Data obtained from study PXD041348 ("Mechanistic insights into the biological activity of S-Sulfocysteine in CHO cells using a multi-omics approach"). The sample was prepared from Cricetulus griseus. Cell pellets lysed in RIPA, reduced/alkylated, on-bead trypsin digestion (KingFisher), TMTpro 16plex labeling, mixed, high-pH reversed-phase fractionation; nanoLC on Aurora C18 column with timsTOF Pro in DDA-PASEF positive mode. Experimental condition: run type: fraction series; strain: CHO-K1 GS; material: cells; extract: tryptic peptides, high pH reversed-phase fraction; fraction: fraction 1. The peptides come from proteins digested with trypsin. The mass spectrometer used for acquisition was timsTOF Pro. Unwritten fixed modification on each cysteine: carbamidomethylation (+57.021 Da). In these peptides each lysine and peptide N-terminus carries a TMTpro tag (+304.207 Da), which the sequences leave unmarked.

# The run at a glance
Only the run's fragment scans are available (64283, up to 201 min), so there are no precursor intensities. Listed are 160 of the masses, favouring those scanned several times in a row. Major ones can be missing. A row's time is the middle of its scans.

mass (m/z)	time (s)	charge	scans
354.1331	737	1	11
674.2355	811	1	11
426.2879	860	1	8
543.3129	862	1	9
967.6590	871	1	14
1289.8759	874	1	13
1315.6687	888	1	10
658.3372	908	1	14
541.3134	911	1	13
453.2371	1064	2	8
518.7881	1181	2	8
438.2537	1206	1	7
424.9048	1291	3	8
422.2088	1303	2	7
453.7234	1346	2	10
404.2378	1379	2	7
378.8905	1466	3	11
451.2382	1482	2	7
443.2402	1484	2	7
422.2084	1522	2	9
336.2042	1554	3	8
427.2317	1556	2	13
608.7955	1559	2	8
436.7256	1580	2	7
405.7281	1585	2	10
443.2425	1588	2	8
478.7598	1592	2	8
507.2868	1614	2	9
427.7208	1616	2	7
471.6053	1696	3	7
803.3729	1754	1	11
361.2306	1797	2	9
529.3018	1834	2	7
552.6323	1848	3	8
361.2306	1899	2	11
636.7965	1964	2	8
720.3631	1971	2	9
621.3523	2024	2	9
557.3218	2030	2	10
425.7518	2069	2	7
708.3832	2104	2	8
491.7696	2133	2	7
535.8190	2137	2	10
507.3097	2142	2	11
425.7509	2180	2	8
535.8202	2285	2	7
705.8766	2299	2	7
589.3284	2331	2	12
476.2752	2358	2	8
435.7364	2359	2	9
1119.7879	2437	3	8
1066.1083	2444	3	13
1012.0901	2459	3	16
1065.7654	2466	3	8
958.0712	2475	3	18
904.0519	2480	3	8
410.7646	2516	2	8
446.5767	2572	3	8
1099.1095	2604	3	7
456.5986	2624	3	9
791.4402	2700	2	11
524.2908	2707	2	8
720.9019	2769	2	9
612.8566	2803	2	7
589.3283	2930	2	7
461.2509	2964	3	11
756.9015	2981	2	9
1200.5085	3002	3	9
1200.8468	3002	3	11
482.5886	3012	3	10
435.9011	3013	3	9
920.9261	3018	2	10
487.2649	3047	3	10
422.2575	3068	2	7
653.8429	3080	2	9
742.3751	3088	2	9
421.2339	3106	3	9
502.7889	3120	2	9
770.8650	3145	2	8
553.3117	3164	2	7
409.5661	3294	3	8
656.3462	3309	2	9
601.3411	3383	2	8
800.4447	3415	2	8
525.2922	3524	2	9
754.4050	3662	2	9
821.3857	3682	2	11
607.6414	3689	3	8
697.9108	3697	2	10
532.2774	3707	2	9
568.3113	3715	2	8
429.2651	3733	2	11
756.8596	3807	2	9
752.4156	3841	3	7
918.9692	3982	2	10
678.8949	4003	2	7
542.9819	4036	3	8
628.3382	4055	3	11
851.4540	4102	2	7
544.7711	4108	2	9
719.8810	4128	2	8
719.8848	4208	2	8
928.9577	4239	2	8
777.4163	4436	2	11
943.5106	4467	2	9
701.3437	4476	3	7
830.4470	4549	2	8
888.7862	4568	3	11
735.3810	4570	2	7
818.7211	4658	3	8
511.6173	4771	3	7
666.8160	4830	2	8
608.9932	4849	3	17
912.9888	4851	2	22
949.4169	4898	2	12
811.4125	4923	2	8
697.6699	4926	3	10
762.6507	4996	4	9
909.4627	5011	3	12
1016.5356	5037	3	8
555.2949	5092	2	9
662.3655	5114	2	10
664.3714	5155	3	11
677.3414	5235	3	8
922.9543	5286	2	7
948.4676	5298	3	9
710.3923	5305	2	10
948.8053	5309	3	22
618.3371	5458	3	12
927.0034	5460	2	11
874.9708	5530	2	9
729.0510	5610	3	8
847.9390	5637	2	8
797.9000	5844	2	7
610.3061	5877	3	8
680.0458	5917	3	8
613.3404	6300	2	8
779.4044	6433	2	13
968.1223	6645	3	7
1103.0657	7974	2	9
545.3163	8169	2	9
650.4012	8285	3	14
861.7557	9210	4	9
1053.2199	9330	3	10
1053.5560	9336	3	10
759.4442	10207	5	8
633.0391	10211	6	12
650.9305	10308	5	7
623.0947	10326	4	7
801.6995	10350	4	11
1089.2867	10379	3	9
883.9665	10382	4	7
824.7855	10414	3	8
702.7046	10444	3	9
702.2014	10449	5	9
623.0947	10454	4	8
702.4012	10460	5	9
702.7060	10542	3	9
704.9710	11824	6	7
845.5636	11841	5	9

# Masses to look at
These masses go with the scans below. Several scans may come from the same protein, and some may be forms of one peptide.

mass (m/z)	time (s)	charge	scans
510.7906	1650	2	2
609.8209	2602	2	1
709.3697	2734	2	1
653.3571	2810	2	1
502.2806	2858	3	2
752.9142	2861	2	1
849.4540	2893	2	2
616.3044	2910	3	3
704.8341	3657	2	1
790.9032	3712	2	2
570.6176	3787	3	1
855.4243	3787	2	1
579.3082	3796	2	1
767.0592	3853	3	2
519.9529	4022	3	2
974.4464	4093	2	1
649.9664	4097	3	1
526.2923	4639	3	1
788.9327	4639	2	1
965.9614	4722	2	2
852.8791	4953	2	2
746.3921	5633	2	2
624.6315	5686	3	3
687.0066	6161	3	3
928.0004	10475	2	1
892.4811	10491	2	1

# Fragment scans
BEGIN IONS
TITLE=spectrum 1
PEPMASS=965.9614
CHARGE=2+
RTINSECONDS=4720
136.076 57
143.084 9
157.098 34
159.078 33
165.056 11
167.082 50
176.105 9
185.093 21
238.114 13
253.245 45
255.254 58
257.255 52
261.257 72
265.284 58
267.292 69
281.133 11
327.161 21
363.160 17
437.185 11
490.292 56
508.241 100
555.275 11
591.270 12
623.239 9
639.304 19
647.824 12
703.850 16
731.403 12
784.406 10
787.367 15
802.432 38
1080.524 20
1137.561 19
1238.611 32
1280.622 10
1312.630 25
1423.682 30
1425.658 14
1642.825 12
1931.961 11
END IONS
Identified fragments: 508.241 = y5; 490.292 = b2; 731.403 = b5; 802.432 = b6; 1080.524 = b8; 1137.561 = b9; 1238.611 = b10; 1423.682 = b12; 136.076 = imm Y
Candidate: GQPGSAYDGTGQPSAAY (strong)
Protein: RNA-binding protein 14 (LOC100757535, A0A061I8L8)

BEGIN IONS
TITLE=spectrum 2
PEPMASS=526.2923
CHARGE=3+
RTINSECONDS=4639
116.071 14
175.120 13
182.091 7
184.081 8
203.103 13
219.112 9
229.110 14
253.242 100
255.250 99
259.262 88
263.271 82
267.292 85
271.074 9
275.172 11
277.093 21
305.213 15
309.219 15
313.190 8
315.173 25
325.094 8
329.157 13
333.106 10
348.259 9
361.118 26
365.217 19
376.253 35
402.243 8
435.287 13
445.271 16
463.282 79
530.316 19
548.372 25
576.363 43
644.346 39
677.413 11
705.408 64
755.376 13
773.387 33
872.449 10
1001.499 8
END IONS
Identified fragments: 175.120 = y1; 402.243 = y3; 644.346 = y5; 773.387 = y6; 872.449 = y7; 1001.499 = y8; 376.253 = b1; 463.282 = b2; 576.363 = b3; 705.408 = b4; 755.376 = y6-H2O; 445.271 = b2-H2O; 348.259 = a1; 435.287 = a2; 548.372 = a3; 677.413 = a4; 305.213 = tag ion
Candidate: ASLEVENQNLR (very strong)
Protein: Elongation factor 1-delta (A0A8C2QHY8)

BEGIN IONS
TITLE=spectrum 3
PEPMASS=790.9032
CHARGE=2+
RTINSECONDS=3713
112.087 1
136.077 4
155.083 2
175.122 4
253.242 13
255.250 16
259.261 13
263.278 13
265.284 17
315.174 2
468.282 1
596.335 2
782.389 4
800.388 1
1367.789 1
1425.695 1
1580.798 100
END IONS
Identified fragments: 175.122 = y1; 800.388 = y7; 468.282 = b1; 596.335 = b2; 782.389 = parent-NH3²⁺; 1580.798 = parent; 112.087 = imm R-NH3; 136.077 = imm Y
Candidate: YQANGPEDLNR (strong)
Protein: Destrin (Dstn, G3GVX2)

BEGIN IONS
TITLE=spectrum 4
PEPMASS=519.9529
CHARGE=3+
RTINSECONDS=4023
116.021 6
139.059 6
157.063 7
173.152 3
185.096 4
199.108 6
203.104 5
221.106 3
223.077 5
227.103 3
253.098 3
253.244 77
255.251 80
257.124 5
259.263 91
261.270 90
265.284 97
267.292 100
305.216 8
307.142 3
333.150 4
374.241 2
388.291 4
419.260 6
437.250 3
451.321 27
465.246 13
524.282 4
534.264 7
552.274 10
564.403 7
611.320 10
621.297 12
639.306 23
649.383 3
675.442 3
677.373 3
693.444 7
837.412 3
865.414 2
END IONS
Identified fragments: 451.321 = y1; 564.403 = y2; 693.444 = y3; 465.246 = b1; 552.274 = b2; 639.306 = b3; 865.414 = b5; 675.442 = y3-H2O; 534.264 = b2-H2O; 621.297 = b3-H2O; 437.250 = a1; 524.282 = a2; 611.320 = a3; 837.412 = a5; 305.216 = tag ion
Candidate: CSSPEEIK (very strong)
Protein: Destrin (Dstn, G3GVX2)

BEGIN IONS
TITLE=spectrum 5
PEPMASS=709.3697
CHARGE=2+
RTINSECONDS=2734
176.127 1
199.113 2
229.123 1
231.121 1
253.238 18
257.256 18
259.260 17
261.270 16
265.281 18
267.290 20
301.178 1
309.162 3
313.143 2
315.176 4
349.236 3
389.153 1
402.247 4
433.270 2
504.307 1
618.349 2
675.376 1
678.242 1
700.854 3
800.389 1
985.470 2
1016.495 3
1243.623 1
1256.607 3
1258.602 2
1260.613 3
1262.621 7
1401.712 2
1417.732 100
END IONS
Identified fragments: 402.247 = y3; 800.389 = y7; 985.470 = y9; 433.270 = b1; 504.307 = b2; 618.349 = b3; 675.376 = b4; 1016.495 = b7; 1243.623 = b9; 700.854 = parent-NH3²⁺; 1417.732 = parent
Candidate: QANGPEDLNR (strong)
Protein: Destrin (Dstn, G3GVX2)

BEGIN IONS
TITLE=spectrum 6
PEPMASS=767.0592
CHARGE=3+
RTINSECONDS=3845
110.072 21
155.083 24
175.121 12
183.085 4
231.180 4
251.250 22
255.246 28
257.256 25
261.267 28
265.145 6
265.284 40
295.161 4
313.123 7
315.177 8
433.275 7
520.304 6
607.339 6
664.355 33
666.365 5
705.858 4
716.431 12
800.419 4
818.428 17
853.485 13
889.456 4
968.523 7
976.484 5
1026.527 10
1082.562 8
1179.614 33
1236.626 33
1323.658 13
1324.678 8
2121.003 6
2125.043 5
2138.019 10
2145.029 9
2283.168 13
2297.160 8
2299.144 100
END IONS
Identified fragments: 175.121 = y1; 716.431 = y6; 853.485 = y7; 968.523 = y8; 1082.562 = y10; 1179.614 = y11; 1236.626 = y12; 1323.658 = y13; 705.858 = y14²⁺; 433.275 = b1; 520.304 = b2; 607.339 = b3; 664.355 = b4; 818.428 = b6; 889.456 = b7; 976.484 = b8; 2125.043 = b20; 800.419 = b6-H2O; 2299.144 = parent; 110.072 = imm H
Candidate: QSSGPGASSGPGGDHSELIVR (very strong)
Protein: a variant or close relative of Elongation factor 1-delta (A0A8C2QHY8)

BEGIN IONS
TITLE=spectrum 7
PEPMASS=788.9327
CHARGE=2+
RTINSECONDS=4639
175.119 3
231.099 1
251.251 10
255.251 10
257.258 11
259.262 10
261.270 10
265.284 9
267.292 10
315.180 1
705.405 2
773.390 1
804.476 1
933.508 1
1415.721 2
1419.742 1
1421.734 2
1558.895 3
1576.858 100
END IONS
The same neutral mass as scan 2, in a different charge state and at about the same time. Recurring here: that scan's b4, y1 and y6.
Identified fragments: 175.119 = y1; 773.390 = y6; 705.405 = b4; 804.476 = b5; 933.508 = b6; 1576.858 = parent
Candidate: ASLEVENQNLR (strong)
Protein: Elongation factor 1-delta (A0A8C2QHY8)

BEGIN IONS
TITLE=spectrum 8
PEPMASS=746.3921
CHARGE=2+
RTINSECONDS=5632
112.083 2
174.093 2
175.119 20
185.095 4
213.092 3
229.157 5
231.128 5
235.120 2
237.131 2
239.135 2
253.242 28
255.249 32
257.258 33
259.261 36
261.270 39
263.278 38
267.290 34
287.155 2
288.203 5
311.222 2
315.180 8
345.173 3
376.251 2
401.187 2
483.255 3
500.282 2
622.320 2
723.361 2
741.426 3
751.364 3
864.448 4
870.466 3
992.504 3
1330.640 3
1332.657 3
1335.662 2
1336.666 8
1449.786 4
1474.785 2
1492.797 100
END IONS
Identified fragments: 175.119 = y1; 288.203 = y2; 500.282 = y4; 741.426 = y6; 870.466 = y7; 376.251 = b1; 622.320 = b3; 751.364 = b4; 864.448 = b5; 992.504 = b6; 483.255 = y4-NH3
Candidate: AMDEIQPDLR (strong)
Protein: Vacuolar protein sorting-associated protein 28 homolog (Vps28, G3HWL5)

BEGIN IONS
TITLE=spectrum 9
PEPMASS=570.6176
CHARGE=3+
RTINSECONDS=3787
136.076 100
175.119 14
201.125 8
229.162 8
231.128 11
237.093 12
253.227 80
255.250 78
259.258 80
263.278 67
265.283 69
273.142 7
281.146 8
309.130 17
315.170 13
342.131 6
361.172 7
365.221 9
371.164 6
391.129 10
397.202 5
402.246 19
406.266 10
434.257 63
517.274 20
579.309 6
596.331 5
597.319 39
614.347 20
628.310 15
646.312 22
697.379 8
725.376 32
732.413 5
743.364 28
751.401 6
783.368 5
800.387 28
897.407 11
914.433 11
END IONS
Compared with scan 3, the neutral mass is about 129.04 Da heavier. Shared peaks include that scan's y1 and y7. Shifted by that mass: scan 3's b1 to 597.319 (b2 here), b2 to 725.376 (b3 here).
Identified fragments: 175.119 = y1; 402.246 = y3; 517.274 = y4; 646.312 = y5; 743.364 = y6; 800.387 = y7; 914.433 = y8; 434.257 = b1; 597.319 = b2; 725.376 = b3; 628.310 = y5-H2O; 783.368 = y7-NH3; 897.407 = y8-NH3; 579.309 = b2-H2O; 406.266 = a1; 697.379 = a3; 342.131 = int(PED); 371.164 = int(QANG); 136.076 = imm Y
Candidate: EYQANGPEDLNR (very strong)
Protein: Destrin (Dstn, G3GVX2)

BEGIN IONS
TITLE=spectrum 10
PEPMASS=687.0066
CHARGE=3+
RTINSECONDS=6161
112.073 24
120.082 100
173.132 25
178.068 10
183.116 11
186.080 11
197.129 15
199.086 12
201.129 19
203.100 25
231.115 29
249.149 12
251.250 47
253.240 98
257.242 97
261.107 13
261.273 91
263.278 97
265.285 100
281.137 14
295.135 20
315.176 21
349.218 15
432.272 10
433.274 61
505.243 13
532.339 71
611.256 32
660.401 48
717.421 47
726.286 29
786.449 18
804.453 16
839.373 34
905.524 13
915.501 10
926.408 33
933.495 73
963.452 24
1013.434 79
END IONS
Identified fragments: 611.256 = y4; 726.286 = y5; 839.373 = y6; 926.408 = y7; 1013.434 = y8; 433.274 = b1; 532.339 = b2; 660.401 = b3; 717.421 = b4; 804.453 = b5; 933.495 = b6; 786.449 = b5-H2O; 120.082 = imm F
Candidate: QVQGSEISSIDEFCR (very strong)
Protein: Vacuolar protein sorting-associated protein 28 homolog (Vps28, G3HWL5)

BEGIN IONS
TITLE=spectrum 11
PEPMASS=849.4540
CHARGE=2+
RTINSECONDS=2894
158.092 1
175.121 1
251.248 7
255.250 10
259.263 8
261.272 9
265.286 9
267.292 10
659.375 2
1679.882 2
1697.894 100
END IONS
Identified fragments: 175.121 = y1; 659.375 = y6; 158.092 = y1-NH3; 1697.894 = parent
Candidate: TETSSTQQVAVSR (weak)
Protein: Bromodomain-containing protein 2 (H671_1g3222, A0A061INS9), if the peptide is right

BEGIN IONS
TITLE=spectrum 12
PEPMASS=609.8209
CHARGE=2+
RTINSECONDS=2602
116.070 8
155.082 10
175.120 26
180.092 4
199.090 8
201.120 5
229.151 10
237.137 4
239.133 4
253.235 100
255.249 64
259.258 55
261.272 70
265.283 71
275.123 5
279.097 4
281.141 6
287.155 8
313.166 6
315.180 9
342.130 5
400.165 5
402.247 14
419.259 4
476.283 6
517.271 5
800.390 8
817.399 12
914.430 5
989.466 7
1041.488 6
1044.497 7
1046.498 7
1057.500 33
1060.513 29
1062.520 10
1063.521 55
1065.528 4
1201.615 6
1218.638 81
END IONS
Against scan 5, this peptide measures about 199.10 Da lighter. Recurring here: that scan's y3 and y7. Shifted by that mass: that scan's b3 to 419.259 (b1 here), b4 to 476.283 (b2 here), b7 to 817.399 (b5 here).
Identified fragments: 175.120 = y1; 402.247 = y3; 517.271 = y4; 800.390 = y7; 419.259 = b1; 476.283 = b2; 817.399 = b5; 1218.638 = parent
Candidate: NGPEDLNR (moderate)
Protein: Destrin (Dstn, G3GVX2), if the peptide is right

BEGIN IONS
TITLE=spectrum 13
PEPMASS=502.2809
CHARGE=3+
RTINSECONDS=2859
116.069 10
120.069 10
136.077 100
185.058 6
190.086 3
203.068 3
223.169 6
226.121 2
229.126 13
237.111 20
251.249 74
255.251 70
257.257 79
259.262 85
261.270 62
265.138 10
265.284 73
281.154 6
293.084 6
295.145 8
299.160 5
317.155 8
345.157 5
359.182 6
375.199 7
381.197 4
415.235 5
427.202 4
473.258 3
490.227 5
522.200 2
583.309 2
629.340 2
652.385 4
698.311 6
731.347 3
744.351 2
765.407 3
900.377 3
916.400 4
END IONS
Identified fragments: 583.309 = b2; 136.077 = imm Y
Candidate: YDDAERK (weak)
Protein: Elongation factor 1-delta (A0A8C2QHY8), if the peptide is right

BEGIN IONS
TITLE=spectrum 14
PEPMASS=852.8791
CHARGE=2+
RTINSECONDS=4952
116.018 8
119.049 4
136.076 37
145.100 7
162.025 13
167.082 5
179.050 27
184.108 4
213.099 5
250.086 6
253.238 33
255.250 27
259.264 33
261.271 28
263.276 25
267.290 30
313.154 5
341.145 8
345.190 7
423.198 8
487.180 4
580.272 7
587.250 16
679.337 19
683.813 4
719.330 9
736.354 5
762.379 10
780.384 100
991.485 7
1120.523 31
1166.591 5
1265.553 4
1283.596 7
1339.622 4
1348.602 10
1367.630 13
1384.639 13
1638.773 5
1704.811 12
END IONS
Identified fragments: 179.050 = y1; 250.086 = y2; 580.272 = b2; 679.337 = b3; 780.384 = b4; 991.485 = b6; 1120.523 = b7; 1283.596 = b8; 1384.639 = b9; 762.379 = b4-H2O; 1367.630 = b9-NH3; 341.145 = int(PNE); 136.076 = imm Y
Candidate: DCVTPNEYTAAC (very strong)
Protein: Vacuolar protein sorting-associated protein 28 homolog (Vps28, G3HWL5)

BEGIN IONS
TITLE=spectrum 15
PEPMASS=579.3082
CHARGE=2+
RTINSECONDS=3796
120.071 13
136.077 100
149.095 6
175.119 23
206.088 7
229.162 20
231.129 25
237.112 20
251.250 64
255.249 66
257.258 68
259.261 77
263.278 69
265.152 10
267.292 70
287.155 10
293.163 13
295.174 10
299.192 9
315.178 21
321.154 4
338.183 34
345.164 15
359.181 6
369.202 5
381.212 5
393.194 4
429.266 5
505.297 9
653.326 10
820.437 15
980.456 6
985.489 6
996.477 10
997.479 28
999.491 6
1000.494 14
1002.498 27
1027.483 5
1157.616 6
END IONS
Identified fragments: 175.119 = y1; 338.183 = y2; 653.326 = y5; 505.297 = b2; 820.437 = b5; 321.154 = y2-NH3; 1157.616 = parent; 136.077 = imm Y
Candidate: AELSDYR (very weak)
Protein: RNA-binding protein 14 (LOC100757535, A0A061I8L8), if the peptide is right

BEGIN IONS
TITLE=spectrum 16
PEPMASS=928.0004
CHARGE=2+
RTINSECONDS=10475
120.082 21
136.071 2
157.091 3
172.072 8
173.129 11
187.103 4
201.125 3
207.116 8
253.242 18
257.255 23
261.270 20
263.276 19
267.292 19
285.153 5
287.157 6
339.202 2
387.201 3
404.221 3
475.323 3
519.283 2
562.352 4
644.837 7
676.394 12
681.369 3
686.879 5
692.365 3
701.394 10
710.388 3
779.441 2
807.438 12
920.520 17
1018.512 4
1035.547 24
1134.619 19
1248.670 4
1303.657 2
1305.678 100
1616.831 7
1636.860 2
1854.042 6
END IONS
Identified fragments: 475.323 = b2; 562.352 = b3; 676.394 = b4; 807.438 = b5; 920.520 = b6; 1035.547 = b7; 1134.619 = b8; 1248.670 = b9; 1305.678 = b10; 1018.512 = b7-NH3; 779.441 = a5; 172.072 = int(NG); 173.129 = int(IS-CO); 201.125 = int(IS); 120.082 = imm F
Candidate: GISNMLDVNGLFSLA (very strong)
Protein: Ras suppressor protein 1 (Rsu1, G3HN65)

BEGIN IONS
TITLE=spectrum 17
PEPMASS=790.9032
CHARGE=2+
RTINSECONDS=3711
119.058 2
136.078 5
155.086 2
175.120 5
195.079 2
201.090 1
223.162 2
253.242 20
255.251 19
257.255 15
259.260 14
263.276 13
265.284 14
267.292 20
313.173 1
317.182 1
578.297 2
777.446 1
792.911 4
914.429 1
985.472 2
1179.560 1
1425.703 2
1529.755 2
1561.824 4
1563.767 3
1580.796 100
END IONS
Identified fragments: 175.120 = y1; 914.429 = y8; 985.472 = y9; 1179.560 = b8; 1580.796 = parent; 136.078 = imm Y
Candidate: YQANGPEDLNR (strong)
Protein: Destrin (Dstn, G3GVX2)

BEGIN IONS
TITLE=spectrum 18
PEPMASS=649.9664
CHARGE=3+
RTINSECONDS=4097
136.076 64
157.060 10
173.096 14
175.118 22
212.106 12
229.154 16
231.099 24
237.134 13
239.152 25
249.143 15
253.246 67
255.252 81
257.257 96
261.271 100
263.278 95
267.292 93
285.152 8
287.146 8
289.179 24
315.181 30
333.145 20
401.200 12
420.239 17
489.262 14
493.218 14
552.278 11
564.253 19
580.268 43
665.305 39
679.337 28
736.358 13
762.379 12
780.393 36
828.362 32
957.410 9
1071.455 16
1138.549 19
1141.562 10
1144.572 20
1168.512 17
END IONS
Compared with scan 14, the neutral mass is about 243.13 Da heavier. Recurring here: that scan's b2, b3 and b4. Moved by the same mass: that scan's y2 to 493.218 (y4 here).
Identified fragments: 175.118 = y1; 493.218 = y4; 564.253 = y5; 665.305 = y6; 828.362 = y7; 957.410 = y8; 1071.455 = y9; 1168.512 = y10; 420.239 = b1; 580.268 = b2; 679.337 = b3; 780.393 = b4; 762.379 = b4-H2O; 552.278 = a2; 136.076 = imm Y
Candidate: DCVTPNEYTAACSR (very strong)
Protein: Vacuolar protein sorting-associated protein 28 homolog (Vps28, G3HWL5)

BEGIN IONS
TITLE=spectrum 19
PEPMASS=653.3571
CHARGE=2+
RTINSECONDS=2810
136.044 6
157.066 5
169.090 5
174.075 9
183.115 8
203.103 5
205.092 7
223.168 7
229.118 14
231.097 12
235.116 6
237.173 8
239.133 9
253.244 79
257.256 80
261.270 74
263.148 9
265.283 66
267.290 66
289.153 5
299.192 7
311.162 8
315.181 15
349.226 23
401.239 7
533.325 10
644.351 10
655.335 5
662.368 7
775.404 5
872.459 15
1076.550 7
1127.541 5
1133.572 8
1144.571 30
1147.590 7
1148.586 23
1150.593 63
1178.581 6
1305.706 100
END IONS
Identified fragments: 644.351 = y5; 872.459 = y7; 533.325 = b2; 662.368 = b3; 1305.706 = parent
Candidate: EVENQNLR (weak)
Protein: Elongation factor 1-delta (A0A8C2QHY8), if the peptide is right

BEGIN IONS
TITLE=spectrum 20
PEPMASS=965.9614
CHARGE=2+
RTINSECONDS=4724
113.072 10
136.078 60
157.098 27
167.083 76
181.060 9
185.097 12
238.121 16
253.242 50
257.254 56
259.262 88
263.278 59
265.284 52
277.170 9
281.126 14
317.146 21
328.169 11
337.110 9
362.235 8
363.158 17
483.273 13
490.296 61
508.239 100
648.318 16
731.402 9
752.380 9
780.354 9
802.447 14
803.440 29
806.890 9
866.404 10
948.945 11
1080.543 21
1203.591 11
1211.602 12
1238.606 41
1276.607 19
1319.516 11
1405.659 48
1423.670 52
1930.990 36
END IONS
Same precursor as scan 1 and at about the same time. The peaks in common include scan 1's b2, b5, b6, b8, b10, b12 and y5.
Identified fragments: 508.239 = y5; 362.235 = b1; 490.296 = b2; 731.402 = b5; 802.447 = b6; 1080.543 = b8; 1238.606 = b10; 1423.670 = b12; 1405.659 = b12-H2O; 136.078 = imm Y
Candidate: GQPGSAYDGTGQPSAAY (moderate)
Protein: RNA-binding protein 14 (LOC100757535, A0A061I8L8), if the peptide is right

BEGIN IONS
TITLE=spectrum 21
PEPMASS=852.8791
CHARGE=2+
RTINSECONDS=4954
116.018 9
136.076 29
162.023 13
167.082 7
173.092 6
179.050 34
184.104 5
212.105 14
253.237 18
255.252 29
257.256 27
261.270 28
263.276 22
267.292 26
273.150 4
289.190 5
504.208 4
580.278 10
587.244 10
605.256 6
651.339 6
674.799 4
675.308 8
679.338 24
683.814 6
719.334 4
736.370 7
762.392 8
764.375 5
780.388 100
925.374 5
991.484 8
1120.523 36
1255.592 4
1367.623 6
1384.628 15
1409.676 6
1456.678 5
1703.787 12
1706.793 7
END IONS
The same precursor as scan 14 and at about the same time. Shared peaks include scan 14's b2, b3, b4, b6, b7, b9 and y1.
Identified fragments: 179.050 = y1; 925.374 = y8; 580.278 = b2; 679.338 = b3; 780.388 = b4; 991.484 = b6; 1120.523 = b7; 1384.628 = b9; 762.392 = b4-H2O; 1367.623 = b9-NH3; 651.339 = a3; 173.092 = int(TA); 212.105 = int(PN); 504.208 = int(PNEY); 605.256 = int(PNEYT); 136.076 = imm Y
Candidate: DCVTPNEYTAAC (very strong)
Protein: Vacuolar protein sorting-associated protein 28 homolog (Vps28, G3HWL5)

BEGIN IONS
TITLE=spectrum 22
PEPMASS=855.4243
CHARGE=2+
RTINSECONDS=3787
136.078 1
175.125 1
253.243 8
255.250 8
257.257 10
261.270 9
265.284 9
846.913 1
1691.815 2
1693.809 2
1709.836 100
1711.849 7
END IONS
Identified fragments: 846.913 = parent-NH3²⁺; 1709.836 = parent; 136.078 = imm Y
Candidate: EYQANGPEDLNR (weak)
Protein: Destrin (Dstn, G3GVX2), if the peptide is right

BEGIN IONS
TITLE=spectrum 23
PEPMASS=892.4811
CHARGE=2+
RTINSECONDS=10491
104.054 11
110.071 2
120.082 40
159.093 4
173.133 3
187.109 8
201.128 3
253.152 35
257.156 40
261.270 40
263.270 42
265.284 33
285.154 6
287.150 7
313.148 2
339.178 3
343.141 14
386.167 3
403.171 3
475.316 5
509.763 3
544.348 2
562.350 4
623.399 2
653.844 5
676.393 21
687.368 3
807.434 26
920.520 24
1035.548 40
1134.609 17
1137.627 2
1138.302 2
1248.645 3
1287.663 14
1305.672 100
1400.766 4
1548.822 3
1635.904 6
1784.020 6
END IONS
Relative to scan 16, this peptide measures about 71.04 Da lighter. Recurring here: scan 16's b3, b4, b5, b6, b7, b8, b9 and b10.
Identified fragments: 475.316 = b2; 562.350 = b3; 676.393 = b4; 807.434 = b5; 920.520 = b6; 1035.548 = b7; 1134.609 = b8; 1248.645 = b9; 1305.672 = b10; 1287.663 = b10-H2O; 285.154 = int(NGL); 386.167 = int(DVNG); 104.054 = imm M; 120.082 = imm F
Candidate: GISNMLDVNGLFSL (very strong)
Protein: Ras suppressor protein 1 (Rsu1, G3HN65)

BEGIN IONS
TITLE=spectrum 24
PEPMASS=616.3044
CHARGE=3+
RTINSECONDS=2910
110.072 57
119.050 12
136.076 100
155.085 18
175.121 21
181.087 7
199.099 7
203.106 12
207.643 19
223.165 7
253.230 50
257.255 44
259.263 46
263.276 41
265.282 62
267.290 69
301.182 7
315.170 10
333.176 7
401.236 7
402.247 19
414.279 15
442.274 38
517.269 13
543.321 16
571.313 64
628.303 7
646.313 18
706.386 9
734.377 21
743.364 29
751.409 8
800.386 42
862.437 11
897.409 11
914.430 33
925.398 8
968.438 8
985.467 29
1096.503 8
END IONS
Against scan 9, the neutral mass is about 137.06 Da heavier. The peaks in common include that scan's y1, y3, y4, y5, y6, y7 and y8. Shifted by that mass: that scan's b1 to 571.313 (b2 here), b2 to 734.377 (b3 here), b3 to 862.437 (b4 here).
Identified fragments: 175.121 = y1; 402.247 = y3; 517.269 = y4; 646.313 = y5; 743.364 = y6; 800.386 = y7; 914.430 = y8; 985.467 = y9; 442.274 = b1; 571.313 = b2; 734.377 = b3; 862.437 = b4; 628.303 = y5-H2O; 897.409 = y8-NH3; 968.438 = y9-NH3; 1096.503 = y10-NH3; 414.279 = a1; 543.321 = a2; 706.386 = a3; 110.072 = imm H; 136.076 = imm Y
Candidate: HEYQANGPEDLNR (very strong)
Protein: Destrin (Dstn, G3GVX2)

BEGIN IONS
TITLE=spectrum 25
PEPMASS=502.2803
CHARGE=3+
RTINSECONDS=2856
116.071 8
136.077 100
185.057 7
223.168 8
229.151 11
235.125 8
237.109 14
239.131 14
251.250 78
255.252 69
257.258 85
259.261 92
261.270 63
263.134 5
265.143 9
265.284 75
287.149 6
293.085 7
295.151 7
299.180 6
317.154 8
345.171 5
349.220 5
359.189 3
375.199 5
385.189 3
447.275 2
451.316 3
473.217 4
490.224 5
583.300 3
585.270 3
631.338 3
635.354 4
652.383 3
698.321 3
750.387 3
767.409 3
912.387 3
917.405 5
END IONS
Identified fragments: 451.316 = y1; 583.300 = b2; 698.321 = b3; 136.077 = imm Y
Candidate: YDDAERK (strong)
Protein: Elongation factor 1-delta (A0A8C2QHY8)

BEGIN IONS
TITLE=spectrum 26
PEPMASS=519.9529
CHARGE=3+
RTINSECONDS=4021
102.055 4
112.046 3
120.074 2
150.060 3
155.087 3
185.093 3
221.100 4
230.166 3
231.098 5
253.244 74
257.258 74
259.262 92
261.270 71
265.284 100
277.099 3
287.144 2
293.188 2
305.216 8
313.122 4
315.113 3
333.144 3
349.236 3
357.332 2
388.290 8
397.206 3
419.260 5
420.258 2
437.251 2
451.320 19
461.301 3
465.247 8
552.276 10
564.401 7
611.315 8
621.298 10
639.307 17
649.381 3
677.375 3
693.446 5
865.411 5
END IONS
The same precursor as scan 4 and at about the same time. The peaks in common include that scan's b1, b2, b3, b5, y1, y2 and y3.
Identified fragments: 451.320 = y1; 564.401 = y2; 693.446 = y3; 465.247 = b1; 552.276 = b2; 639.307 = b3; 865.411 = b5; 621.298 = b3-H2O; 437.251 = a1; 611.315 = a3; 102.055 = imm E; 305.216 = tag ion
Candidate: CSSPEEIK (very strong)
Protein: Destrin (Dstn, G3GVX2)

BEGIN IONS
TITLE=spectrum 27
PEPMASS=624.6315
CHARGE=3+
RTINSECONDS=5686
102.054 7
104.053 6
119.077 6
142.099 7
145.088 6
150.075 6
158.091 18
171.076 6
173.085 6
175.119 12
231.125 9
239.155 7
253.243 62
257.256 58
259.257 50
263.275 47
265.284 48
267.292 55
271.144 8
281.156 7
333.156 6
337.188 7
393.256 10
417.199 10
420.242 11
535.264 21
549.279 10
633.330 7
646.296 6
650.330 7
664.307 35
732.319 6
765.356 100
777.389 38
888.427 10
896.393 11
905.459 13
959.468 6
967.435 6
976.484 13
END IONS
Identified fragments: 175.119 = y1; 535.264 = y4; 664.307 = y5; 777.389 = y6; 976.484 = y8; 420.242 = b1; 549.279 = b2; 650.330 = b3; 765.356 = b4; 896.393 = b5; 967.435 = b6; 158.091 = y1-NH3; 646.296 = y5-H2O; 888.427 = y7-NH3; 959.468 = y8-NH3; 102.054 = imm E; 104.053 = imm M
Candidate: DETDMAQLETCVR (very strong)
Protein: Elongation factor 1-delta (A0A8C2QHY8)

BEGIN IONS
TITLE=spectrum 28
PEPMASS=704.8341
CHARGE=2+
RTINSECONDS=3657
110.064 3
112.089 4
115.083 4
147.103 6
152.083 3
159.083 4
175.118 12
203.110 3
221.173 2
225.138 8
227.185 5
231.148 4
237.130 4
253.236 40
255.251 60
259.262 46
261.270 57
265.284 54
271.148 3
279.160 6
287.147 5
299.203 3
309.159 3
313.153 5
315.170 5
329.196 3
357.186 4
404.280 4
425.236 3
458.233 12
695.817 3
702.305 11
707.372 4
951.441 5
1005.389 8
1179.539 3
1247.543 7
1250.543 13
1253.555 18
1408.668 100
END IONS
Identified fragments: 175.118 = y1; 329.196 = y3; 458.233 = y4; 702.305 = y6; 1005.389 = y9; 404.280 = b1; 707.372 = b4; 951.441 = b6; 1408.668 = parent
Candidate: VGMDEDEGPR (strong)
Protein: Bromodomain-containing protein 2 (H671_1g3222, A0A061INS9)

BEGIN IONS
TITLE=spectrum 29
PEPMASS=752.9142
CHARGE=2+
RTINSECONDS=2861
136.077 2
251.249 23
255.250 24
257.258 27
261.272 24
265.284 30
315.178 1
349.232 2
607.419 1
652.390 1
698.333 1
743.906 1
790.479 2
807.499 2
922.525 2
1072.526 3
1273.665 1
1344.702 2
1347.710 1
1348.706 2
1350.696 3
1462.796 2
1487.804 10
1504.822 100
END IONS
Identified fragments: 607.419 = y2; 807.499 = y4; 922.525 = y5; 698.333 = b3; 790.479 = y4-NH3; 743.906 = parent-H2O²⁺; 1504.822 = parent; 136.077 = imm Y
Candidate: YDDAERK (strong)
Protein: Elongation factor 1-delta (A0A8C2QHY8)

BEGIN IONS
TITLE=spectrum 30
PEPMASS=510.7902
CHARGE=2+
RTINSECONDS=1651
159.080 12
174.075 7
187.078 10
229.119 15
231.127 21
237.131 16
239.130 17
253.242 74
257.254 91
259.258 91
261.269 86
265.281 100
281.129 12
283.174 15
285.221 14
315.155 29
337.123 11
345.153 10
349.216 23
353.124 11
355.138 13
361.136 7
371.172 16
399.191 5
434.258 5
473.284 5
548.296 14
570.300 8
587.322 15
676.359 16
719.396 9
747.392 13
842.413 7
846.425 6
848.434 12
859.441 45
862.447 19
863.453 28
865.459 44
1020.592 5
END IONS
Identified fragments: 473.284 = y5; 587.322 = y6; 434.258 = b1; 548.296 = b2; 676.359 = b4; 747.392 = b5; 570.300 = y6-NH3; 719.396 = a5
Candidate: ENAGAVR (strong)
Protein: RNA-binding protein 14 (LOC100757535, A0A061I8L8)

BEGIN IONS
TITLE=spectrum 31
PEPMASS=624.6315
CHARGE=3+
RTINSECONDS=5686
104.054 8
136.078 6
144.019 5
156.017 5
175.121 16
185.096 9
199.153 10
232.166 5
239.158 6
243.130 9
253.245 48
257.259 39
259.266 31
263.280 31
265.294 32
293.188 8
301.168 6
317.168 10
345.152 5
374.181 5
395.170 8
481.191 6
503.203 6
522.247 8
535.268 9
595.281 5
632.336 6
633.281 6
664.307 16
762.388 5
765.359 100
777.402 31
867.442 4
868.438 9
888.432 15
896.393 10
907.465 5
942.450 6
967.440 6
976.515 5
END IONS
The same precursor as scan 27 and at about the same time. Recurring here: that scan's b4, b5, b6, y1, y4, y5 and y6.
Identified fragments: 175.121 = y1; 535.268 = y4; 664.307 = y5; 777.402 = y6; 765.359 = b4; 896.393 = b5; 967.440 = b6; 888.432 = y7-NH3; 104.054 = imm M
Candidate: DETDMAQLETCVR (very strong)
Protein: Elongation factor 1-delta (A0A8C2QHY8)

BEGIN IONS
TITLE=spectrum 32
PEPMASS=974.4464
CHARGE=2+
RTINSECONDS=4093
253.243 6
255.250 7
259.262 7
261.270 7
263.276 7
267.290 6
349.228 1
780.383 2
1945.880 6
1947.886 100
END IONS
Identified fragments: 780.383 = b4; 1947.886 = parent
Candidate: DCVTPNEYTAACSR (weak)
Protein: Vacuolar protein sorting-associated protein 28 homolog (Vps28, G3HWL5), if the peptide is right

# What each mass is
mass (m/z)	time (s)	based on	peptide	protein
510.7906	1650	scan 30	ENAGAVR	RNA-binding protein 14 (A0A061I8L8)
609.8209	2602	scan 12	NGPEDLNR (uncertain)	Dstn, if the peptide is right
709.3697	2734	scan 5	QANGPEDLNR	Dstn
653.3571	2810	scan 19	EVENQNLR (only a guess)	Elongation factor 1-delta (A0A8C2QHY8), if the peptide is right
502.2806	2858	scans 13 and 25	YDDAERK	Elongation factor 1-delta (A0A8C2QHY8)
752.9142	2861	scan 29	YDDAERK	Elongation factor 1-delta (A0A8C2QHY8)
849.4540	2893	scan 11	TETSSTQQVAVSR (uncertain)	Bromodomain-containing protein 2 (A0A061INS9), if the peptide is right
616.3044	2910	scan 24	HEYQANGPEDLNR	Dstn
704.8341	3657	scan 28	VGMDEDEGPR	Bromodomain-containing protein 2 (A0A061INS9)
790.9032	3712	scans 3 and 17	YQANGPEDLNR	Dstn
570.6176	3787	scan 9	EYQANGPEDLNR	Dstn
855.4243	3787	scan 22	EYQANGPEDLNR (uncertain)	Dstn, if the peptide is right
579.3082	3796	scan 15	AELSDYR (only a guess)	RNA-binding protein 14 (A0A061I8L8), if the peptide is right
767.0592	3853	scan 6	QSSGPGASSGPGGDHSELIVR	a variant or close relative of Elongation factor 1-delta (A0A8C2QHY8)
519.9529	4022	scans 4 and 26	CSSPEEIK	Dstn
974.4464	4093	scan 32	DCVTPNEYTAACSR (uncertain)	Vps28, if the peptide is right
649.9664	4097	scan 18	DCVTPNEYTAACSR	Vps28
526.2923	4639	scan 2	ASLEVENQNLR	Elongation factor 1-delta (A0A8C2QHY8)
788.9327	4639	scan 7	ASLEVENQNLR	Elongation factor 1-delta (A0A8C2QHY8)
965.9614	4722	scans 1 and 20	GQPGSAYDGTGQPSAAY	RNA-binding protein 14 (A0A061I8L8)
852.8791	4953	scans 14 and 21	DCVTPNEYTAAC	Vps28
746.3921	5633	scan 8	AMDEIQPDLR	Vps28
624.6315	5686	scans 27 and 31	DETDMAQLETCVR	Elongation factor 1-delta (A0A8C2QHY8)
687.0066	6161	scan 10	QVQGSEISSIDEFCR	Vps28
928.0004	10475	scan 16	GISNMLDVNGLFSLA	Rsu1
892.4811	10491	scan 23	GISNMLDVNGLFSL	Rsu1

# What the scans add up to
- Scans 1 and 30: 2 peptides of RNA-binding protein 14 (LOC100757535, A0A061I8L8). These scans cover residues 44-50 and 542-558 of its 669 residues. Scans 15 and 20 may belong here too.
- Scans 2, 6, 7, 25, 27, 29 and 31: 4 peptides of Elongation factor 1-delta (A0A8C2QHY8) or of its close relatives. Scans 13 and 19 may belong here too.
- Scans 3, 4, 5, 9, 17, 24 and 26: 5 peptides of Destrin (Dstn, G3GVX2). These scans cover residues 23-30 and 133-145 of its 165 residues. Scans 12 and 22 may belong here too.
- Scans 8, 10, 14, 18 and 21: 4 peptides of Vacuolar protein sorting-associated protein 28 homolog (Vps28, G3HWL5). These scans cover residues 59-72, 83-97 and 149-158 of its 221 residues. Scan 32 may belong here too.
- Scans 16 and 23: 2 peptides of Ras suppressor protein 1 (Rsu1, G3HN65). These scans cover residues 26-40 of its 277 residues.